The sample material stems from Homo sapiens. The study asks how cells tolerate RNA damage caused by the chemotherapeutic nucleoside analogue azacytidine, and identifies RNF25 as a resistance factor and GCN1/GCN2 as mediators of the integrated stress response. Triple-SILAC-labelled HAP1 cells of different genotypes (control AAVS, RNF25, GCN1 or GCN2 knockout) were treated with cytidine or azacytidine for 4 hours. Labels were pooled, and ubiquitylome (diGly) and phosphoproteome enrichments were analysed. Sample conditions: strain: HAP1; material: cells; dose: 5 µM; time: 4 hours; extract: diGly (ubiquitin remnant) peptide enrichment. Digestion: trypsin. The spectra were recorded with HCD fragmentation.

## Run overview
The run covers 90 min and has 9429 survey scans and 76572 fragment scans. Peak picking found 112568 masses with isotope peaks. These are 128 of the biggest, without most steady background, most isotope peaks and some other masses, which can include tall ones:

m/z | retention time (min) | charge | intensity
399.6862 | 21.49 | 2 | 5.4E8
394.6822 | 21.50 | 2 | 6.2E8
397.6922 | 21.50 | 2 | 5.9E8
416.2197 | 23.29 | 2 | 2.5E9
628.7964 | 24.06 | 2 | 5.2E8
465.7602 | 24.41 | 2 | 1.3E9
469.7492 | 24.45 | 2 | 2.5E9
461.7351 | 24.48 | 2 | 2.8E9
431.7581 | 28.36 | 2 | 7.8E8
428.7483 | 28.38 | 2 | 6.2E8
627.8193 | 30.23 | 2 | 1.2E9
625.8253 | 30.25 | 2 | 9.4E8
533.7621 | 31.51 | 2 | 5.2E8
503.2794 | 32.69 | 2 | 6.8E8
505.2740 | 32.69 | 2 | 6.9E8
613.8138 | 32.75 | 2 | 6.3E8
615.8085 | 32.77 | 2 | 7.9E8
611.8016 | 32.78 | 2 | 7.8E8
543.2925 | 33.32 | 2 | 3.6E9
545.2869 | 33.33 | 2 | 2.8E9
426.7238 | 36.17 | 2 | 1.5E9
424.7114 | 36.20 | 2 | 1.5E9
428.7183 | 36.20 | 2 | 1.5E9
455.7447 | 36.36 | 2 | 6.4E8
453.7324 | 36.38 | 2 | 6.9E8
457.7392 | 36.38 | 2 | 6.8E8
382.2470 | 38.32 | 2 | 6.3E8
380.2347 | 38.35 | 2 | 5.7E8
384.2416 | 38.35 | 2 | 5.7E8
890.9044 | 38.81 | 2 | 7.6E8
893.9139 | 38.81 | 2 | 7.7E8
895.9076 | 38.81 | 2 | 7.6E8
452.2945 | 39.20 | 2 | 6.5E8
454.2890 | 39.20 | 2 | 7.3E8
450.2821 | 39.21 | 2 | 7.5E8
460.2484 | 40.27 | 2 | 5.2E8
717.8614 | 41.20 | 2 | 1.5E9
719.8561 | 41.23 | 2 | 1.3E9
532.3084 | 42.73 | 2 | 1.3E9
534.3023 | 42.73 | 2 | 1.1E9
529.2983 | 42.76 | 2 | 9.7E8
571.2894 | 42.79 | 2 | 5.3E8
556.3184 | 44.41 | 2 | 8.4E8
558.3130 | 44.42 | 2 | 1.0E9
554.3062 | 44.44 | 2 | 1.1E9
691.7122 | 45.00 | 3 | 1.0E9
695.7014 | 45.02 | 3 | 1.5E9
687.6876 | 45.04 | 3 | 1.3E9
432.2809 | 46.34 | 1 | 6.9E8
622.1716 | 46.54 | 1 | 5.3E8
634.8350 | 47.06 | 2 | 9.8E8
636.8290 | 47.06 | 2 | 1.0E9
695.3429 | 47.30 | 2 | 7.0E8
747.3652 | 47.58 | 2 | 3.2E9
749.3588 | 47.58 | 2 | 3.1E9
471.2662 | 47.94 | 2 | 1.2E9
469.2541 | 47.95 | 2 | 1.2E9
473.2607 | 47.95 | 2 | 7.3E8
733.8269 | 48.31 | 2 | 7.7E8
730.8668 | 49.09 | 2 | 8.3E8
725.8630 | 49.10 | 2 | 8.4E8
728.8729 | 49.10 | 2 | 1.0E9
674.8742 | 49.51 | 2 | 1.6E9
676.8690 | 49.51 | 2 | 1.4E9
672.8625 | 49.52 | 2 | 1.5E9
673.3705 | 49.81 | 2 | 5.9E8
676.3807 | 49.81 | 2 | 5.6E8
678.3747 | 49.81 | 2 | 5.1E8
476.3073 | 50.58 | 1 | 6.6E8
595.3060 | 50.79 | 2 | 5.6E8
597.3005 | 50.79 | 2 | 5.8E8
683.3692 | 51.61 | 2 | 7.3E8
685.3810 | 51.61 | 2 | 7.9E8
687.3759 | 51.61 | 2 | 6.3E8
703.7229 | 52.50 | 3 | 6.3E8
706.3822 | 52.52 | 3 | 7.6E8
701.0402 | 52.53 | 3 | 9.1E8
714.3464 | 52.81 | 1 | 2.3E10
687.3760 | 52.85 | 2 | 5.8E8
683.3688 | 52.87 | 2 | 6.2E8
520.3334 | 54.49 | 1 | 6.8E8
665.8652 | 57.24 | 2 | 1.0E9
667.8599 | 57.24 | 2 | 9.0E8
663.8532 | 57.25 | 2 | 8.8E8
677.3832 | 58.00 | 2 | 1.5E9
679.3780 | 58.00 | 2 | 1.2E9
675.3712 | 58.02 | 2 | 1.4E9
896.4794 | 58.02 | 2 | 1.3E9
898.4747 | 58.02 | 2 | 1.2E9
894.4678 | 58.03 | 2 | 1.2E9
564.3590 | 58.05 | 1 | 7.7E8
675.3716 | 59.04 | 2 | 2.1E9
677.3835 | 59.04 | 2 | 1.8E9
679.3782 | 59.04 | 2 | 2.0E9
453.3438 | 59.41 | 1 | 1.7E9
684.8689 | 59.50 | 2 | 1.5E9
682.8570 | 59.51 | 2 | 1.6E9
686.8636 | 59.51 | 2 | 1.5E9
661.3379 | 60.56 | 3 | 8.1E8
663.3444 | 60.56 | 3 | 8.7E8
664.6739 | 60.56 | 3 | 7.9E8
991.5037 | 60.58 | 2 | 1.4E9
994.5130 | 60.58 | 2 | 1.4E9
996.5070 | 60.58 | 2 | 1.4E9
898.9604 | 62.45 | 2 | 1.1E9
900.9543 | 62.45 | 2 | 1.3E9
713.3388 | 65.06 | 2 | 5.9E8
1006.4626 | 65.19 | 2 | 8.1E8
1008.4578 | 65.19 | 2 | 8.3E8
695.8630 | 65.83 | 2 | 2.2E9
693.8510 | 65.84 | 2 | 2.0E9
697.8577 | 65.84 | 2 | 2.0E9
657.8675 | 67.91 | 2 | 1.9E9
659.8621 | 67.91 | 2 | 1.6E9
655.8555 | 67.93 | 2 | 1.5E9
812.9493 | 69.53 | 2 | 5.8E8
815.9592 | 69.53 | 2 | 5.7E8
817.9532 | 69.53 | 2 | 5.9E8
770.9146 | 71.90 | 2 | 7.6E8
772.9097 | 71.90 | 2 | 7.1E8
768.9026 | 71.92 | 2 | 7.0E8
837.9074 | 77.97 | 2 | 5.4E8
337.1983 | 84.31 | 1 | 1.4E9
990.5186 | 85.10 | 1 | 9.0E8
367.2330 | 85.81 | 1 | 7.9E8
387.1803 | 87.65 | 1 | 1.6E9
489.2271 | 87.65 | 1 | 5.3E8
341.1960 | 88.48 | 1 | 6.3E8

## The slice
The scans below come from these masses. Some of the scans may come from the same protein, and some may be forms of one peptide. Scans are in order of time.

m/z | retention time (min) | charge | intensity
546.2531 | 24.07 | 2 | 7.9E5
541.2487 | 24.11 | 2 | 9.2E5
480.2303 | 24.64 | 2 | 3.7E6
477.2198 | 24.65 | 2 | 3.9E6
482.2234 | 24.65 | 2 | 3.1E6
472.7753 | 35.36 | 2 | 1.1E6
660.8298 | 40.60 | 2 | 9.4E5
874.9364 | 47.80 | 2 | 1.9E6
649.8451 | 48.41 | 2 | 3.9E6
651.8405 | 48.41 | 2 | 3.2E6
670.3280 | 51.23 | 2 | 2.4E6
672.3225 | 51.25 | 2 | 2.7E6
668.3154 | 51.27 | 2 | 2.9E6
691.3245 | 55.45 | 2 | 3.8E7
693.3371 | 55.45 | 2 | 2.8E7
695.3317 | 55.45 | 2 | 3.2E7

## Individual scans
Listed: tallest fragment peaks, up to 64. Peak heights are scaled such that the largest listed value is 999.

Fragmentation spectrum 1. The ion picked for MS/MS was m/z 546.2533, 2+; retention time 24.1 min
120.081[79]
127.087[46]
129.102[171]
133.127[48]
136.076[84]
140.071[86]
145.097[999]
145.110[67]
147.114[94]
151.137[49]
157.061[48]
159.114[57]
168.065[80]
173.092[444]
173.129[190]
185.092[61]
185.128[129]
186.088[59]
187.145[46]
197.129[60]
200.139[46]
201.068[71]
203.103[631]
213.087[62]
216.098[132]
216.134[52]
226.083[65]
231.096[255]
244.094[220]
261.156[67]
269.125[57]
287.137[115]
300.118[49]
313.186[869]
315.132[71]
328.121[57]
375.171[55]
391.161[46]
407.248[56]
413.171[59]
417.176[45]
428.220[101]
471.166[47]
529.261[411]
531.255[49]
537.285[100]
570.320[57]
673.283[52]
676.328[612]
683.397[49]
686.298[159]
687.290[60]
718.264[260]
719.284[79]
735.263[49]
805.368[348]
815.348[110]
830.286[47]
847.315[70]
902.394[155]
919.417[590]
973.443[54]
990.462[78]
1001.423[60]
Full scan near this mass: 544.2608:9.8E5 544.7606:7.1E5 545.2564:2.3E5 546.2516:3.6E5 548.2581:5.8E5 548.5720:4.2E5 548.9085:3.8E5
Annotation: a2 (145.097), y2 (313.186), y5 (676.328), y7 (919.417), b2 (173.092), y4 (529.261), y6 (805.368), internal NE (244.094), y7-NH3 (902.394), internal NE-CO (216.098), y1 (185.128), b3 (287.137), y3 (428.220), imm. F (120.081), y8 (990.462), internal ANE (315.132), internal NE-H2O (226.083), internal AN (186.088), b3-H2O (269.125), y8-NH3 (973.443), internal NEF (391.161)
Plausible peptides:
- TANEFTDQR(+10) 99%

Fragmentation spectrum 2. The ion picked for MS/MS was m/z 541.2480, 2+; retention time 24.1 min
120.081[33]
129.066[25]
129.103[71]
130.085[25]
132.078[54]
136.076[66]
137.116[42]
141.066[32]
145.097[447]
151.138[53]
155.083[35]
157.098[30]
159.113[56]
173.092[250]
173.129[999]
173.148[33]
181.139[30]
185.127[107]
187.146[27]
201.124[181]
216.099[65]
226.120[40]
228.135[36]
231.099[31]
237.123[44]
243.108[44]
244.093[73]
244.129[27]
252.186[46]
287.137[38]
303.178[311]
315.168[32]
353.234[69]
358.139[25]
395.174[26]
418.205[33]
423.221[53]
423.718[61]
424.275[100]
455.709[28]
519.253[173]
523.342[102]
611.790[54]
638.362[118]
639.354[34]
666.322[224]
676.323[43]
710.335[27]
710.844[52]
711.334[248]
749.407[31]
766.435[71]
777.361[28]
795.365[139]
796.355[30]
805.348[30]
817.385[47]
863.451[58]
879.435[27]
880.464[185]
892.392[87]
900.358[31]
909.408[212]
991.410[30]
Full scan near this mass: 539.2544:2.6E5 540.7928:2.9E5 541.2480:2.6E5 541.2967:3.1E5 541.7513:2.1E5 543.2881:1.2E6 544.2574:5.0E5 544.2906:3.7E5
Against scan 1, the neutral mass is about 10.01 Da lighter. Recurring here: scan 1's b2 and b3. Moved by the same mass: that scan's y2 to 303.178, y3 to 418.205, y4 to 519.253, y5 to 666.322, y6 to 795.365.
Annotation: a2 (145.097), y2 (303.178), b2 (173.092), y5 (666.322), y7 (909.408), y4 (519.253), y6 (795.365), b3 (287.137), b2-H2O (155.083), y3 (418.205), imm. F (120.081), y6-H2O (777.361)
Plausible peptides:
- TANEFTDQR 99%

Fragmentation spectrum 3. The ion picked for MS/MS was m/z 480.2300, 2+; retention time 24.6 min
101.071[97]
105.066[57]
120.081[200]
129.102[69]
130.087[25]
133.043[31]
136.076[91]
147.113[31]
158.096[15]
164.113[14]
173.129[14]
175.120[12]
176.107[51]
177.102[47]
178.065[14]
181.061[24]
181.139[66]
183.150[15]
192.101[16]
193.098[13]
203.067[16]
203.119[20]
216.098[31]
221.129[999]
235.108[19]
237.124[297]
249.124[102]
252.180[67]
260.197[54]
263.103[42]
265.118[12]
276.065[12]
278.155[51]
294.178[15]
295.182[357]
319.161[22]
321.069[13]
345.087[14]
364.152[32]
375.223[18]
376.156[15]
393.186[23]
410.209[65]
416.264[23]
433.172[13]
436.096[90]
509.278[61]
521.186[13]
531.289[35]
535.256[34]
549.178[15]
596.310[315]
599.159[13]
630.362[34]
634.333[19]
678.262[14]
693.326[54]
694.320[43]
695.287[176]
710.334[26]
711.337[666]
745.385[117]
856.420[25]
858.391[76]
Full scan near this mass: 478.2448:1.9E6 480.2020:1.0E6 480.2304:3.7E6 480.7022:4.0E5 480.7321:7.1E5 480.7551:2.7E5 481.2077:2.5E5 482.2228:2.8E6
Annotation: a2 (221.129), y6 (711.337), y2 (295.182), y5 (596.310), imm. F (120.081), b2 (249.124), y1 (181.139), y3 (410.209), y4 (509.278), y6-H2O (693.326), y2-NH3 (278.155), internal FD (263.103), b3 (364.152), y3-NH3 (393.186), internal FD-CO (235.108), internal DS (203.067), y1-NH3 (164.113), b4-H2O (433.172)
Plausible peptides:
- TFDSVDNR(+6) 99%

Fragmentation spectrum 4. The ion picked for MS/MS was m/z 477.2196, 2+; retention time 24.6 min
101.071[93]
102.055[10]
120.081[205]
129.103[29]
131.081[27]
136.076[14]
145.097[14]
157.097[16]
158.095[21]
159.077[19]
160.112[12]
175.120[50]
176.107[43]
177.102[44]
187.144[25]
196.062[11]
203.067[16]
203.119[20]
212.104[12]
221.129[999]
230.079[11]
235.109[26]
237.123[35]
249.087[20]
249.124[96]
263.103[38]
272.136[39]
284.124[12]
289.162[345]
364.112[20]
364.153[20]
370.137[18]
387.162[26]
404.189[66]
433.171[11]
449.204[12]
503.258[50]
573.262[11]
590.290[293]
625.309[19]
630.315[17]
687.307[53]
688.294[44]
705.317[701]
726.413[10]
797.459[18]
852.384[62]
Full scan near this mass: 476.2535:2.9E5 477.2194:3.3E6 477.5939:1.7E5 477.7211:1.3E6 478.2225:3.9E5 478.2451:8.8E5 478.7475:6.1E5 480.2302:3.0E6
Relative to scan 3, the neutral mass is about 6.02 Da lighter. The peaks in common include that scan's b2 and b3. Moved by the same mass: scan 3's y1 to 175.120, y2 to 289.162, y3 to 404.189, y4 to 503.258, y5 to 590.290.
Annotation: a2 (221.129), y6 (705.317), y2 (289.162), y5 (590.290), imm. F (120.081), b2 (249.124), y3 (404.189), y7 (852.384), y6-H2O (687.307), y1 (175.120), y4 (503.258), y6-NH3 (688.294), y2-NH3 (272.136), internal FD (263.103), y3-NH3 (387.162), internal FD-CO (235.109), y1-NH3 (158.095), b3 (364.153), internal DS (203.067), internal FDSV (449.204), y5-NH3 (573.262), internal DN (230.079), b4-H2O (433.171)
Plausible peptides:
- TFDSVDNR 99%

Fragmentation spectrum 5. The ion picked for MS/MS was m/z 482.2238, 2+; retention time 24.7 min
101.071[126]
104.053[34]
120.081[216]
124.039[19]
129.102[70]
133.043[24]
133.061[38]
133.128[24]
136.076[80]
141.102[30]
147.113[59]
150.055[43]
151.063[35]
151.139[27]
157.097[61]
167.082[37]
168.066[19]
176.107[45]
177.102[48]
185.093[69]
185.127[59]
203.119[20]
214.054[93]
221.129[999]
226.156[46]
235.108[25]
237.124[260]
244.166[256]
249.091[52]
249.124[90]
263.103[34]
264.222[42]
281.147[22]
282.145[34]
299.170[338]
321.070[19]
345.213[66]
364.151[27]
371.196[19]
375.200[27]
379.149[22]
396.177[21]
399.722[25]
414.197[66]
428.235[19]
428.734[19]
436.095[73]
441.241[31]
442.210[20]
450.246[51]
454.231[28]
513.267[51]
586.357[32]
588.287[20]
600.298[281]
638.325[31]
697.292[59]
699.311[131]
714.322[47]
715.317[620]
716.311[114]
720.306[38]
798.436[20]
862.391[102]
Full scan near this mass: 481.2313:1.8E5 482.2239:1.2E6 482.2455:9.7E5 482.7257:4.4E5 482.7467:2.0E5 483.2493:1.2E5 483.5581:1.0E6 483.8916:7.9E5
Compared with scan 4, this peptide measures about 10.01 Da heavier. Shared peaks include scan 4's b2 and b3. Moved by the same mass: scan 4's y1 to 185.127, y2 to 299.170, y3 to 414.197, y4 to 513.267, y5 to 600.298.
Annotation: a2 (221.129), y6 (715.317), y2 (299.170), y5 (600.298), imm. F (120.081), y7 (862.391), b2 (249.124), y3 (414.197), y1 (185.127), y4 (513.267), y2-NH3 (282.145), internal FD (263.103), b3 (364.151), internal FD-CO (235.108)
Plausible peptides:
- TFDSVDNR(+10) 99%

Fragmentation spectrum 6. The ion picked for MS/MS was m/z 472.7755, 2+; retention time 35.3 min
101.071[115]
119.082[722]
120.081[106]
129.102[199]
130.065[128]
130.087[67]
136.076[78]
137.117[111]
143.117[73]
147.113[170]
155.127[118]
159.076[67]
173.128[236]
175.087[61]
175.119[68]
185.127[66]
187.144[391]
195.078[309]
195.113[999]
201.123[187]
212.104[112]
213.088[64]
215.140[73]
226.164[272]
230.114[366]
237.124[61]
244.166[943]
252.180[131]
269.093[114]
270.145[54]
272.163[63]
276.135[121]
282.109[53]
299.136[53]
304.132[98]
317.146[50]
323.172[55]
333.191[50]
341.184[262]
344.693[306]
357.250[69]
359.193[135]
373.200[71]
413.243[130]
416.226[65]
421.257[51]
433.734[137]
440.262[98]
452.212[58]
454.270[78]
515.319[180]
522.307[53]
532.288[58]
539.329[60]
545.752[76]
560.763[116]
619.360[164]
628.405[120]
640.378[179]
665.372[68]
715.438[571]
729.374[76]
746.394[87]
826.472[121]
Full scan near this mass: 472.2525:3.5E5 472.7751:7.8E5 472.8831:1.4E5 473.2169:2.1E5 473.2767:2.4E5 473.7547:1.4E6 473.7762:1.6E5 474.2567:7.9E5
Annotation: y2 (244.166), y7 (715.438), b2 (230.114), y1-H2O (129.102), y5 (515.319), y1 (147.113), internal SLSA (359.193), y8-H2O++ (413.243), y8-NH3 (826.472), y6 (628.405), imm. Q (101.071), b2-H2O (212.104), y3 (357.250), y1-NH3 (130.087), b2-NH3 (213.088), internal LSA (272.163), b3-H2O (299.136), b3 (317.146)
Plausible peptides:
- TQSLSALPK 90%

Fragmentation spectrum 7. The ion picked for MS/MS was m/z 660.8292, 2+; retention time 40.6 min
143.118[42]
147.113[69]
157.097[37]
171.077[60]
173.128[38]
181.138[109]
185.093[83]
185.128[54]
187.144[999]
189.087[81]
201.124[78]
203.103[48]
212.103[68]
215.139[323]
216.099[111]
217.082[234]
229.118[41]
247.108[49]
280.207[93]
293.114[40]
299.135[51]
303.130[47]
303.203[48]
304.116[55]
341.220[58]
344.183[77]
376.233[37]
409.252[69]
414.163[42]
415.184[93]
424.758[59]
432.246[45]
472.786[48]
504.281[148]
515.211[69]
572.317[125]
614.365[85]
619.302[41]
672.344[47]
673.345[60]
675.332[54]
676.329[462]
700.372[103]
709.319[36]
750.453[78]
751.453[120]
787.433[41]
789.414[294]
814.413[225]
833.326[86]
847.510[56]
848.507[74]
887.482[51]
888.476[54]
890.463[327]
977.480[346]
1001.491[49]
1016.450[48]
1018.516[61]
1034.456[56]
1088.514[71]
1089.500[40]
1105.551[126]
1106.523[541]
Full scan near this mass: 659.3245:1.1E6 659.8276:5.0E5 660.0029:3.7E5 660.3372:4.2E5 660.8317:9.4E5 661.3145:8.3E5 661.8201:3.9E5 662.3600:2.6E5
Annotation: a2 (187.144), y8 (1106.523), y7 (977.480), b2 (215.139), y6 (814.413), y4 (572.317), y1 (181.138), y5 (700.372), y2 (280.207), internal EV-CO (201.124), b3 (344.183), y8-H2O (1088.514), y3 (409.252), internal EV (229.118), internal EY (293.114), y8-NH3 (1089.500)
Plausible peptides:
- TLEYNQYEVR(+6) 99%

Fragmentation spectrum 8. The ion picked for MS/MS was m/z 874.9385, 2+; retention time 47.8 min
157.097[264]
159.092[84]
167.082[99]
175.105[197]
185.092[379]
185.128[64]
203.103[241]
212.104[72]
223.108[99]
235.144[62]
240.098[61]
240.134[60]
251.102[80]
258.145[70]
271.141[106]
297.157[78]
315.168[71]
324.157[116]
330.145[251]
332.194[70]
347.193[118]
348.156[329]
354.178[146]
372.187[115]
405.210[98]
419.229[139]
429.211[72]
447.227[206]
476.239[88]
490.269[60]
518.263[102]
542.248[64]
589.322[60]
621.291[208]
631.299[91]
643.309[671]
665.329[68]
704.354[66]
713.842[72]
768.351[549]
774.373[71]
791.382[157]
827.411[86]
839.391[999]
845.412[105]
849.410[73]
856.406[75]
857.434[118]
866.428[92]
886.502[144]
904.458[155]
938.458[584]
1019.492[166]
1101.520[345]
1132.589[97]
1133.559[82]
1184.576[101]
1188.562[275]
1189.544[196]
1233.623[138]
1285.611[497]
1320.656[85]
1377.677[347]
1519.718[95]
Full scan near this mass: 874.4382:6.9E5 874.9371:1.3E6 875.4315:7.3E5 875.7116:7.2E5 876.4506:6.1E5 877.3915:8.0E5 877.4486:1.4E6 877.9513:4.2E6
Annotation: y13 (1377.677), y9 (1019.492), y7 (791.382), y8 (904.458), b2-H2O (354.178), y11 (1233.623), y3 (347.193), b2 (372.187), b7 (845.412), y10 (1132.589), p-NH3++ (866.428), y4 (476.239), y12 (1320.656), b3 (429.211), y2-H2O (258.145), y6 (704.354), y5 (589.322)
Plausible peptides:
- EK(gg)GSTLDLSDLEAEK 90%

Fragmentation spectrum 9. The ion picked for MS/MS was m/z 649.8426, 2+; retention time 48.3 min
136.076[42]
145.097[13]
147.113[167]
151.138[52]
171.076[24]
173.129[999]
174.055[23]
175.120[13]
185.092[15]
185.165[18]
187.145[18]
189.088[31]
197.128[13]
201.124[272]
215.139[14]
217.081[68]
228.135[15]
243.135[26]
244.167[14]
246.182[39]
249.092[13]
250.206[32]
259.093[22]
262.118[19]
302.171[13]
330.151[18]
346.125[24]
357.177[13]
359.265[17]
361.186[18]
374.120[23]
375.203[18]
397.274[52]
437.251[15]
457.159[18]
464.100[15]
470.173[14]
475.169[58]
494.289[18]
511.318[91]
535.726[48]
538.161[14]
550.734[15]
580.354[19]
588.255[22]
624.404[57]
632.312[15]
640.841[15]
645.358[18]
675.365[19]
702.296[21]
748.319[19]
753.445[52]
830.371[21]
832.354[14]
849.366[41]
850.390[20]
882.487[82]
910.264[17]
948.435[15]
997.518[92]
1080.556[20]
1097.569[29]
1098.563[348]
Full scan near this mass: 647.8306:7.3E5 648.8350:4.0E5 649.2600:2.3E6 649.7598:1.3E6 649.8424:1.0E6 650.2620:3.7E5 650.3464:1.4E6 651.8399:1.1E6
Annotation: a2 (173.129), y9 (1098.563), b2 (201.124), y8 (997.518), y4 (511.318), y7 (882.487), internal TD (217.081), internal TDEE (475.169), y5 (624.404), y3 (397.274), y6 (753.445), y1 (151.138), y2 (250.206), internal TD-CO (189.088), internal EI (243.135), internal TDE (346.125), internal DEE (374.120), internal EE (259.093), y9-H2O (1080.556), internal NF (262.118), y4-NH3 (494.289), internal NFV (361.186), internal INF (375.203), internal IN (228.135), p-H2O++ (640.841), internal EI-CO (215.139), internal EIN (357.177), b3 (302.171)
Plausible peptides:
- TVTDEEINFVK(+4) 99%

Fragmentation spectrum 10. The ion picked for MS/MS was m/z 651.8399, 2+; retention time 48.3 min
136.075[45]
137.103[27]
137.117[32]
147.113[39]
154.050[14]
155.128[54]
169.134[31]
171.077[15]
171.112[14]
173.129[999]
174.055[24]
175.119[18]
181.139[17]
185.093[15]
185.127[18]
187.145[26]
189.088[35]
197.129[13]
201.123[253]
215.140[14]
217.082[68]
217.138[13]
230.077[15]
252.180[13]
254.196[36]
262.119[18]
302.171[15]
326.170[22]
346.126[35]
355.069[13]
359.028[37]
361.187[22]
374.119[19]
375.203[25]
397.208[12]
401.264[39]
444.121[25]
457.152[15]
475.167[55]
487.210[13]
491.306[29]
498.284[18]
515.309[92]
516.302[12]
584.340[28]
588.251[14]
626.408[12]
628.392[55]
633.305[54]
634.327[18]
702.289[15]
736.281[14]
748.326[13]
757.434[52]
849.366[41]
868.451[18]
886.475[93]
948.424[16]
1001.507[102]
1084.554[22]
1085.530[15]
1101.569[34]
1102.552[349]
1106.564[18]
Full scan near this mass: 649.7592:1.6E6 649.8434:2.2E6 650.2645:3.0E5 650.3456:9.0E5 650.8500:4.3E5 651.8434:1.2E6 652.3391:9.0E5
Compared with scan 9, this peptide measures about 3.99 Da heavier. Shared peaks include scan 9's b2 and b3. Shifted by that mass: scan 9's y1 to 155.128, y2 to 254.196, y3 to 401.264, y4 to 515.309, y5 to 628.392.
Annotation: a2 (173.129), y9 (1102.552), b2 (201.123), y8 (1001.507), y7 (886.475), y4 (515.309), internal TD (217.082), internal TDEE (475.167), y5 (628.392), y1 (155.128), y6 (757.434), y3 (401.264), y2 (254.196), internal TDE (346.126), internal TD-CO (189.088), y1-H2O (137.117), internal INF (375.203), internal NFV (361.187), internal DEE (374.119), y4-NH3 (498.284), internal NF (262.119), b3 (302.171), y9-NH3 (1085.530)
Plausible peptides:
- TVTDEEINFVK(+8) 99%

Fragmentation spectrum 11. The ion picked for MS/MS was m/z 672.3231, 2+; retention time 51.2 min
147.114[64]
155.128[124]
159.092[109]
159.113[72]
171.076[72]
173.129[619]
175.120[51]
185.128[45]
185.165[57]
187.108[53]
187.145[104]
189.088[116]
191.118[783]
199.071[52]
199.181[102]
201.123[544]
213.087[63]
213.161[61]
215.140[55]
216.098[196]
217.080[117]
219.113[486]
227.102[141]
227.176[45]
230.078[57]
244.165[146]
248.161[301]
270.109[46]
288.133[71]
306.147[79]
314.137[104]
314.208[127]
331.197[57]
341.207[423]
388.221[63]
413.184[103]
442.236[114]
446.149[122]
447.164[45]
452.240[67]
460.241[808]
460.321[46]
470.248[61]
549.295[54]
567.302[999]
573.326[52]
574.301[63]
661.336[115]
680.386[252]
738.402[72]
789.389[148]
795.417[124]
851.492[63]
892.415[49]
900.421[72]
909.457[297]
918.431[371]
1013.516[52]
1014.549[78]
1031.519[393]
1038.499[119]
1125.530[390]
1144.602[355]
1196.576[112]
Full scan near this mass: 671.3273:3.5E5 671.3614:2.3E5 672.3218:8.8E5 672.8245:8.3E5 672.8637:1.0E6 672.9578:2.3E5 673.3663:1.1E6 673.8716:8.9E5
Annotation: y4 (567.302), a2 (191.118), b2 (219.113), y2 (341.207), y9 (1125.530), y7 (909.457), y5 (680.386), internal PE (227.102), y1 (155.128), y6 (795.417), y8 (1038.499), internal SE (217.080), internal SE-CO (189.088), y10 (1196.576), imm. W (159.092), internal PEW (413.184), b3 (306.147), b3-H2O (288.133), y3-H2O (452.240), y3 (470.248), internal ND (230.078), y4-H2O (549.295), internal SE-H2O (199.071)
Plausible peptides:
- FASENDLPEWK(+8) 99%

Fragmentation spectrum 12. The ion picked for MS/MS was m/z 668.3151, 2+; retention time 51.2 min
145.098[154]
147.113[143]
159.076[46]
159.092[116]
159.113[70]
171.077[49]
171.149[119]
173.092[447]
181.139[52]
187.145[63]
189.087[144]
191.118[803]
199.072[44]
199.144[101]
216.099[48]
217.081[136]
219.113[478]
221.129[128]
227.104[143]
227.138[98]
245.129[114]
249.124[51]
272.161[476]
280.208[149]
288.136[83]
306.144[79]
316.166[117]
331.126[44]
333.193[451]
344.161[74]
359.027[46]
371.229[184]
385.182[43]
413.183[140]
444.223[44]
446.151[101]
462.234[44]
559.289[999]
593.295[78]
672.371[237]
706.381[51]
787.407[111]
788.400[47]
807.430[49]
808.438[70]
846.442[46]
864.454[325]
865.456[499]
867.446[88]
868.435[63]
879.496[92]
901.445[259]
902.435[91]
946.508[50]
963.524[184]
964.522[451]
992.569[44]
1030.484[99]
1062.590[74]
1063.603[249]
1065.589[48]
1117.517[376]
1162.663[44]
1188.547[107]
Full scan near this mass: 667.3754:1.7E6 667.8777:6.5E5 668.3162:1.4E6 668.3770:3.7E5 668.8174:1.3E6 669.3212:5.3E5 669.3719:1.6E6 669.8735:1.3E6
Relative to scan 11, this peptide measures about 8.02 Da lighter. Recurring here: scan 11's b2 and b3. Shifted by that mass: scan 11's y1 to 147.113, y2 to 333.193, y3 to 462.234, y4 to 559.289, y5 to 672.371.
Annotation: y4 (559.289), a2 (191.118), b2 (219.113), y2 (333.193), y9 (1117.517), y7 (901.445), y5 (672.371), internal SE-CO (189.087), internal PE (227.104), y1 (147.113), internal PEW (413.183), internal SE (217.081), y2-NH3 (316.166), imm. W (159.092), y6 (787.407), y10 (1188.547), internal SEND (446.151), y8 (1030.484), b3-H2O (288.136), b3 (306.144), internal AS (159.076), internal SE-H2O (199.072), y3 (462.234), y3-H2O (444.223), internal SEN (331.126)
Plausible peptides:
- FASENDLPEWK 99%

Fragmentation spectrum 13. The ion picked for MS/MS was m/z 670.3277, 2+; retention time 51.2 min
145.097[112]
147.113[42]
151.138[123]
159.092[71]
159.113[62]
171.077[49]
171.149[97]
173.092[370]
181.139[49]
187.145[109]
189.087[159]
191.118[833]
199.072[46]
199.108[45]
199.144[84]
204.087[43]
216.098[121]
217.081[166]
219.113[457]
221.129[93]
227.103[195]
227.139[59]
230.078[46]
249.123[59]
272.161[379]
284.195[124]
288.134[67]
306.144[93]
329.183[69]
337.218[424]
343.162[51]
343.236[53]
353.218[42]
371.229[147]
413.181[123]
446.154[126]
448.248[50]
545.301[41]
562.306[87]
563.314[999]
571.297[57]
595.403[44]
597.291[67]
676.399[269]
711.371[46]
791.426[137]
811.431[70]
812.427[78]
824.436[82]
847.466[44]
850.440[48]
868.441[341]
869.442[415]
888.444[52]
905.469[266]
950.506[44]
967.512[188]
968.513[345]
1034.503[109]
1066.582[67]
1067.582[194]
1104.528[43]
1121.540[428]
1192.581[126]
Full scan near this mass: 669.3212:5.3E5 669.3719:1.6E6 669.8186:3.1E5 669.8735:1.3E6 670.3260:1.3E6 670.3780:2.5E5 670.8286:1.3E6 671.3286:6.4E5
Relative to scan 12, this peptide measures about 4.03 Da heavier. The peaks in common include scan 12's b2 and b3. Shifted by that mass: scan 12's y1 to 151.138, y2 to 337.218, y4 to 563.314, y5 to 676.399, y6 to 791.426.
Annotation: y4 (563.314), a2 (191.118), b2 (219.113), y9 (1121.540), y2 (337.218), y5 (676.399), y7 (905.469), internal PE (227.103), internal SE (217.081), internal SE-CO (189.087), y6 (791.426), y10 (1192.581), internal SEND (446.154), y1 (151.138), internal PEW (413.181), y8 (1034.503), b3 (306.144), imm. W (159.092), b3-H2O (288.134), y7-NH3 (888.444), internal NDL (343.162), y3-H2O (448.248), internal ND (230.078), internal SE-H2O (199.072), internal PE-CO (199.108), y4-H2O (545.301)
Plausible peptides:
- FASENDLPEWK(+4) 99%

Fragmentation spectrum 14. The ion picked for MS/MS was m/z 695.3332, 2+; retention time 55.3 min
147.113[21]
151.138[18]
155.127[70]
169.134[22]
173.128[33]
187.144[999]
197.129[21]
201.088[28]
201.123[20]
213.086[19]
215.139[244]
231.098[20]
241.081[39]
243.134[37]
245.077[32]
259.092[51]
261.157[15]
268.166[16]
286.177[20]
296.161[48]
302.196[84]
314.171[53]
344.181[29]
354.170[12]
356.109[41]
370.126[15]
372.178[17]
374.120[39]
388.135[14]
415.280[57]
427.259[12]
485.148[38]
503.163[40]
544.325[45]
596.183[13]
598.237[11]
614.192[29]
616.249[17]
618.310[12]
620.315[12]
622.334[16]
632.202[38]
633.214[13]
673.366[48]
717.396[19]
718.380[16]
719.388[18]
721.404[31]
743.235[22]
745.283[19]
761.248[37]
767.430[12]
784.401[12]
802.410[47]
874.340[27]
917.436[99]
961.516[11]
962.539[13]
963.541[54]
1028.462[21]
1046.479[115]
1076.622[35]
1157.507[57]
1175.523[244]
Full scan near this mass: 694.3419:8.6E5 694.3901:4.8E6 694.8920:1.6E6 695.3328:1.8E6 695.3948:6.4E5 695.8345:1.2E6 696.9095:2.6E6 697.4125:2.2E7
Annotation: a2 (187.144), b2 (215.139), y9 (1175.523), y8 (1046.479), y7 (917.436), y2 (302.196), y1 (155.127), y3 (415.280), y9-H2O (1157.507), internal EE (259.092), y5 (673.366), y6 (802.410), y4 (544.325), internal EED-H2O (356.109), internal EEDE (503.163), internal EED (374.120), internal EE-H2O (241.081), internal LE (243.134), internal ED (245.077), b3 (344.181), y8-H2O (1028.462), b2-H2O (197.129), internal EE-CO (231.098), internal LEE (372.178), internal EEE-H2O (370.126), internal EEE (388.135), y6-H2O (784.401)
Plausible peptides:
- TLEEDEEELFK(+8) 99%

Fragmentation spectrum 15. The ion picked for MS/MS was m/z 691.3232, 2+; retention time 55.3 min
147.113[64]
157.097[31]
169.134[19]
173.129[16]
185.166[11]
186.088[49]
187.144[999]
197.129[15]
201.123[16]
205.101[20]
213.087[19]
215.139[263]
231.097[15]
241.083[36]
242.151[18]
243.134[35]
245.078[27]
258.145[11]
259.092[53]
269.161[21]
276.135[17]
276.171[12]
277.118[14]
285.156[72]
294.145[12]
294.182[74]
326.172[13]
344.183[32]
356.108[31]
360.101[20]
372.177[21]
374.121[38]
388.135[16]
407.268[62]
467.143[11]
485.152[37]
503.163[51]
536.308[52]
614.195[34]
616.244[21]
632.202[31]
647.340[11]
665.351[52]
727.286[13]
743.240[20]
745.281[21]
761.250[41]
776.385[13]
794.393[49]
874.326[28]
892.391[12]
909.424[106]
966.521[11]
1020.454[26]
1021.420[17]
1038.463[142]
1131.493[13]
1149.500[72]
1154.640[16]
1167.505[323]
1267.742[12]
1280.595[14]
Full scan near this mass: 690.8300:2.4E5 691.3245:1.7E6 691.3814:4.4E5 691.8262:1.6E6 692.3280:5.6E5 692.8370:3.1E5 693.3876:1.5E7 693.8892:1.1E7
Relative to scan 14, the neutral mass is about 8.02 Da lighter. Shared peaks include that scan's b2 and b3. Shifted by that mass: that scan's y1 to 147.113, y2 to 294.182, y3 to 407.268, y4 to 536.308, y5 to 665.351.
Annotation: a2 (187.144), y9 (1167.505), b2 (215.139), y8 (1038.463), y7 (909.424), y2 (294.182), y9-H2O (1149.500), y1 (147.113), y3 (407.268), internal EE (259.092), y5 (665.351), y4 (536.308), internal EEDE (503.163), y6 (794.393), internal EED (374.121), internal EE-H2O (241.083), internal LE (243.134), b3 (344.183), internal EED-H2O (356.108), internal ED (245.078), y8-H2O (1020.454), internal LEE (372.177), internal EEE (388.135), b2-H2O (197.129), internal EE-CO (231.097), y10 (1280.595), b3-H2O (326.172), y6-H2O (776.385), y2-H2O (276.171), y7-NH3 (892.391), y5-H2O (647.340)
Plausible peptides:
- TLEEDEEELFK 99%

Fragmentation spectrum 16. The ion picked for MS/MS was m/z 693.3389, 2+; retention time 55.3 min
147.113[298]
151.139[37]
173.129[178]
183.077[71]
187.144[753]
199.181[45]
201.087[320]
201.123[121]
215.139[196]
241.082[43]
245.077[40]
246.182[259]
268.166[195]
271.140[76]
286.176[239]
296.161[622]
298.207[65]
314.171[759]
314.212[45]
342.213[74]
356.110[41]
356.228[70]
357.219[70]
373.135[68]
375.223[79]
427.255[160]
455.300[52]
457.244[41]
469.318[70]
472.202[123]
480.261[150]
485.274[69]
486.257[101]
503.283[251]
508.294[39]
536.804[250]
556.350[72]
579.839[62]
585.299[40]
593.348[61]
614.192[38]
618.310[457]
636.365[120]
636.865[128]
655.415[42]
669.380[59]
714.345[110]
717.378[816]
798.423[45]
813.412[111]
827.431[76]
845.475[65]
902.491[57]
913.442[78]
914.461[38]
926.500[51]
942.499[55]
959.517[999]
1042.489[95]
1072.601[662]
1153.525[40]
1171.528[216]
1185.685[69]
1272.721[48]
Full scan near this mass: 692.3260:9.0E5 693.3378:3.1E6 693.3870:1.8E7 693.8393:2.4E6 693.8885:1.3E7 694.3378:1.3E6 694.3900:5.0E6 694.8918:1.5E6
Compared with scan 15, this peptide measures about 4.03 Da heavier. Recurring here: scan 15's b2. Moved by the same mass: scan 15's y1 to 151.139, y2 to 298.207, y5 to 669.380, y6 to 798.423, y7 to 913.442.
Annotation: a2 (187.144), y9 (1171.528), b2 (215.139), y8 (1042.489), y7 (913.442), y2 (298.207), y5 (669.380), y6 (798.423), y9-H2O (1153.525), y1 (151.139)
Plausible peptides:
- TLEEDEEELFK(+4) 90%

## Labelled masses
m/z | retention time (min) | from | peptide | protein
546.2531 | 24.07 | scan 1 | TANEFTDQR(+10) | PCNX1
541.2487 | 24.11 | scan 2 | TANEFTDQR | PCNX1
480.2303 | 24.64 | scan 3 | TFDSVDNR(+6) | CIC
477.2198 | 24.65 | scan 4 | TFDSVDNR | CIC
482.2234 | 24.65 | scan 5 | TFDSVDNR(+10) | CIC
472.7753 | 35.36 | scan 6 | TQSLSALPK | CIC
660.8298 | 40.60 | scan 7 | TLEYNQYEVR(+6) | PCNX1
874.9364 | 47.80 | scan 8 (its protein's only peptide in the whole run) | EK(gg)GSTLDLSDLEAEK | SCD (rests on one peptide)
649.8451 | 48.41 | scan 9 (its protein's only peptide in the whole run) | TVTDEEINFVK(+4) | USP28 (rests on one peptide)
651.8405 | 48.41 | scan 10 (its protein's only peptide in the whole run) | TVTDEEINFVK(+8) | USP28 (rests on one peptide)
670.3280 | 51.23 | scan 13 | FASENDLPEWK(+4) | RANBP1
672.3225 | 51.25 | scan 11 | FASENDLPEWK(+8) | RANBP1
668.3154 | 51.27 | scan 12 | FASENDLPEWK | RANBP1
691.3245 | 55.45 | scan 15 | TLEEDEEELFK | RANBP1
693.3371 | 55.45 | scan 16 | TLEEDEEELFK(+4) | RANBP1
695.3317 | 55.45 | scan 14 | TLEEDEEELFK(+8) | RANBP1

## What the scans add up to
- Scans 1, 2 and 7: 2 peptides of Pecanex-like protein 1 (PCNX1, Q96RV3). These scans cover residues 94-102 and 1330-1339 of its 2341 residues.
- Scans 3, 4, 5 and 6: 2 peptides of Protein capicua homolog (CIC, Q96RK0). These scans cover residues 1080-1088 and 2250-2257 of its 2517 residues.
- Scans 11, 12, 13, 14, 15 and 16: 2 peptides of Ran-specific GTPase-activating protein (RANBP1, P43487). These scans cover residues 40-50 and 58-68 of its 201 residues.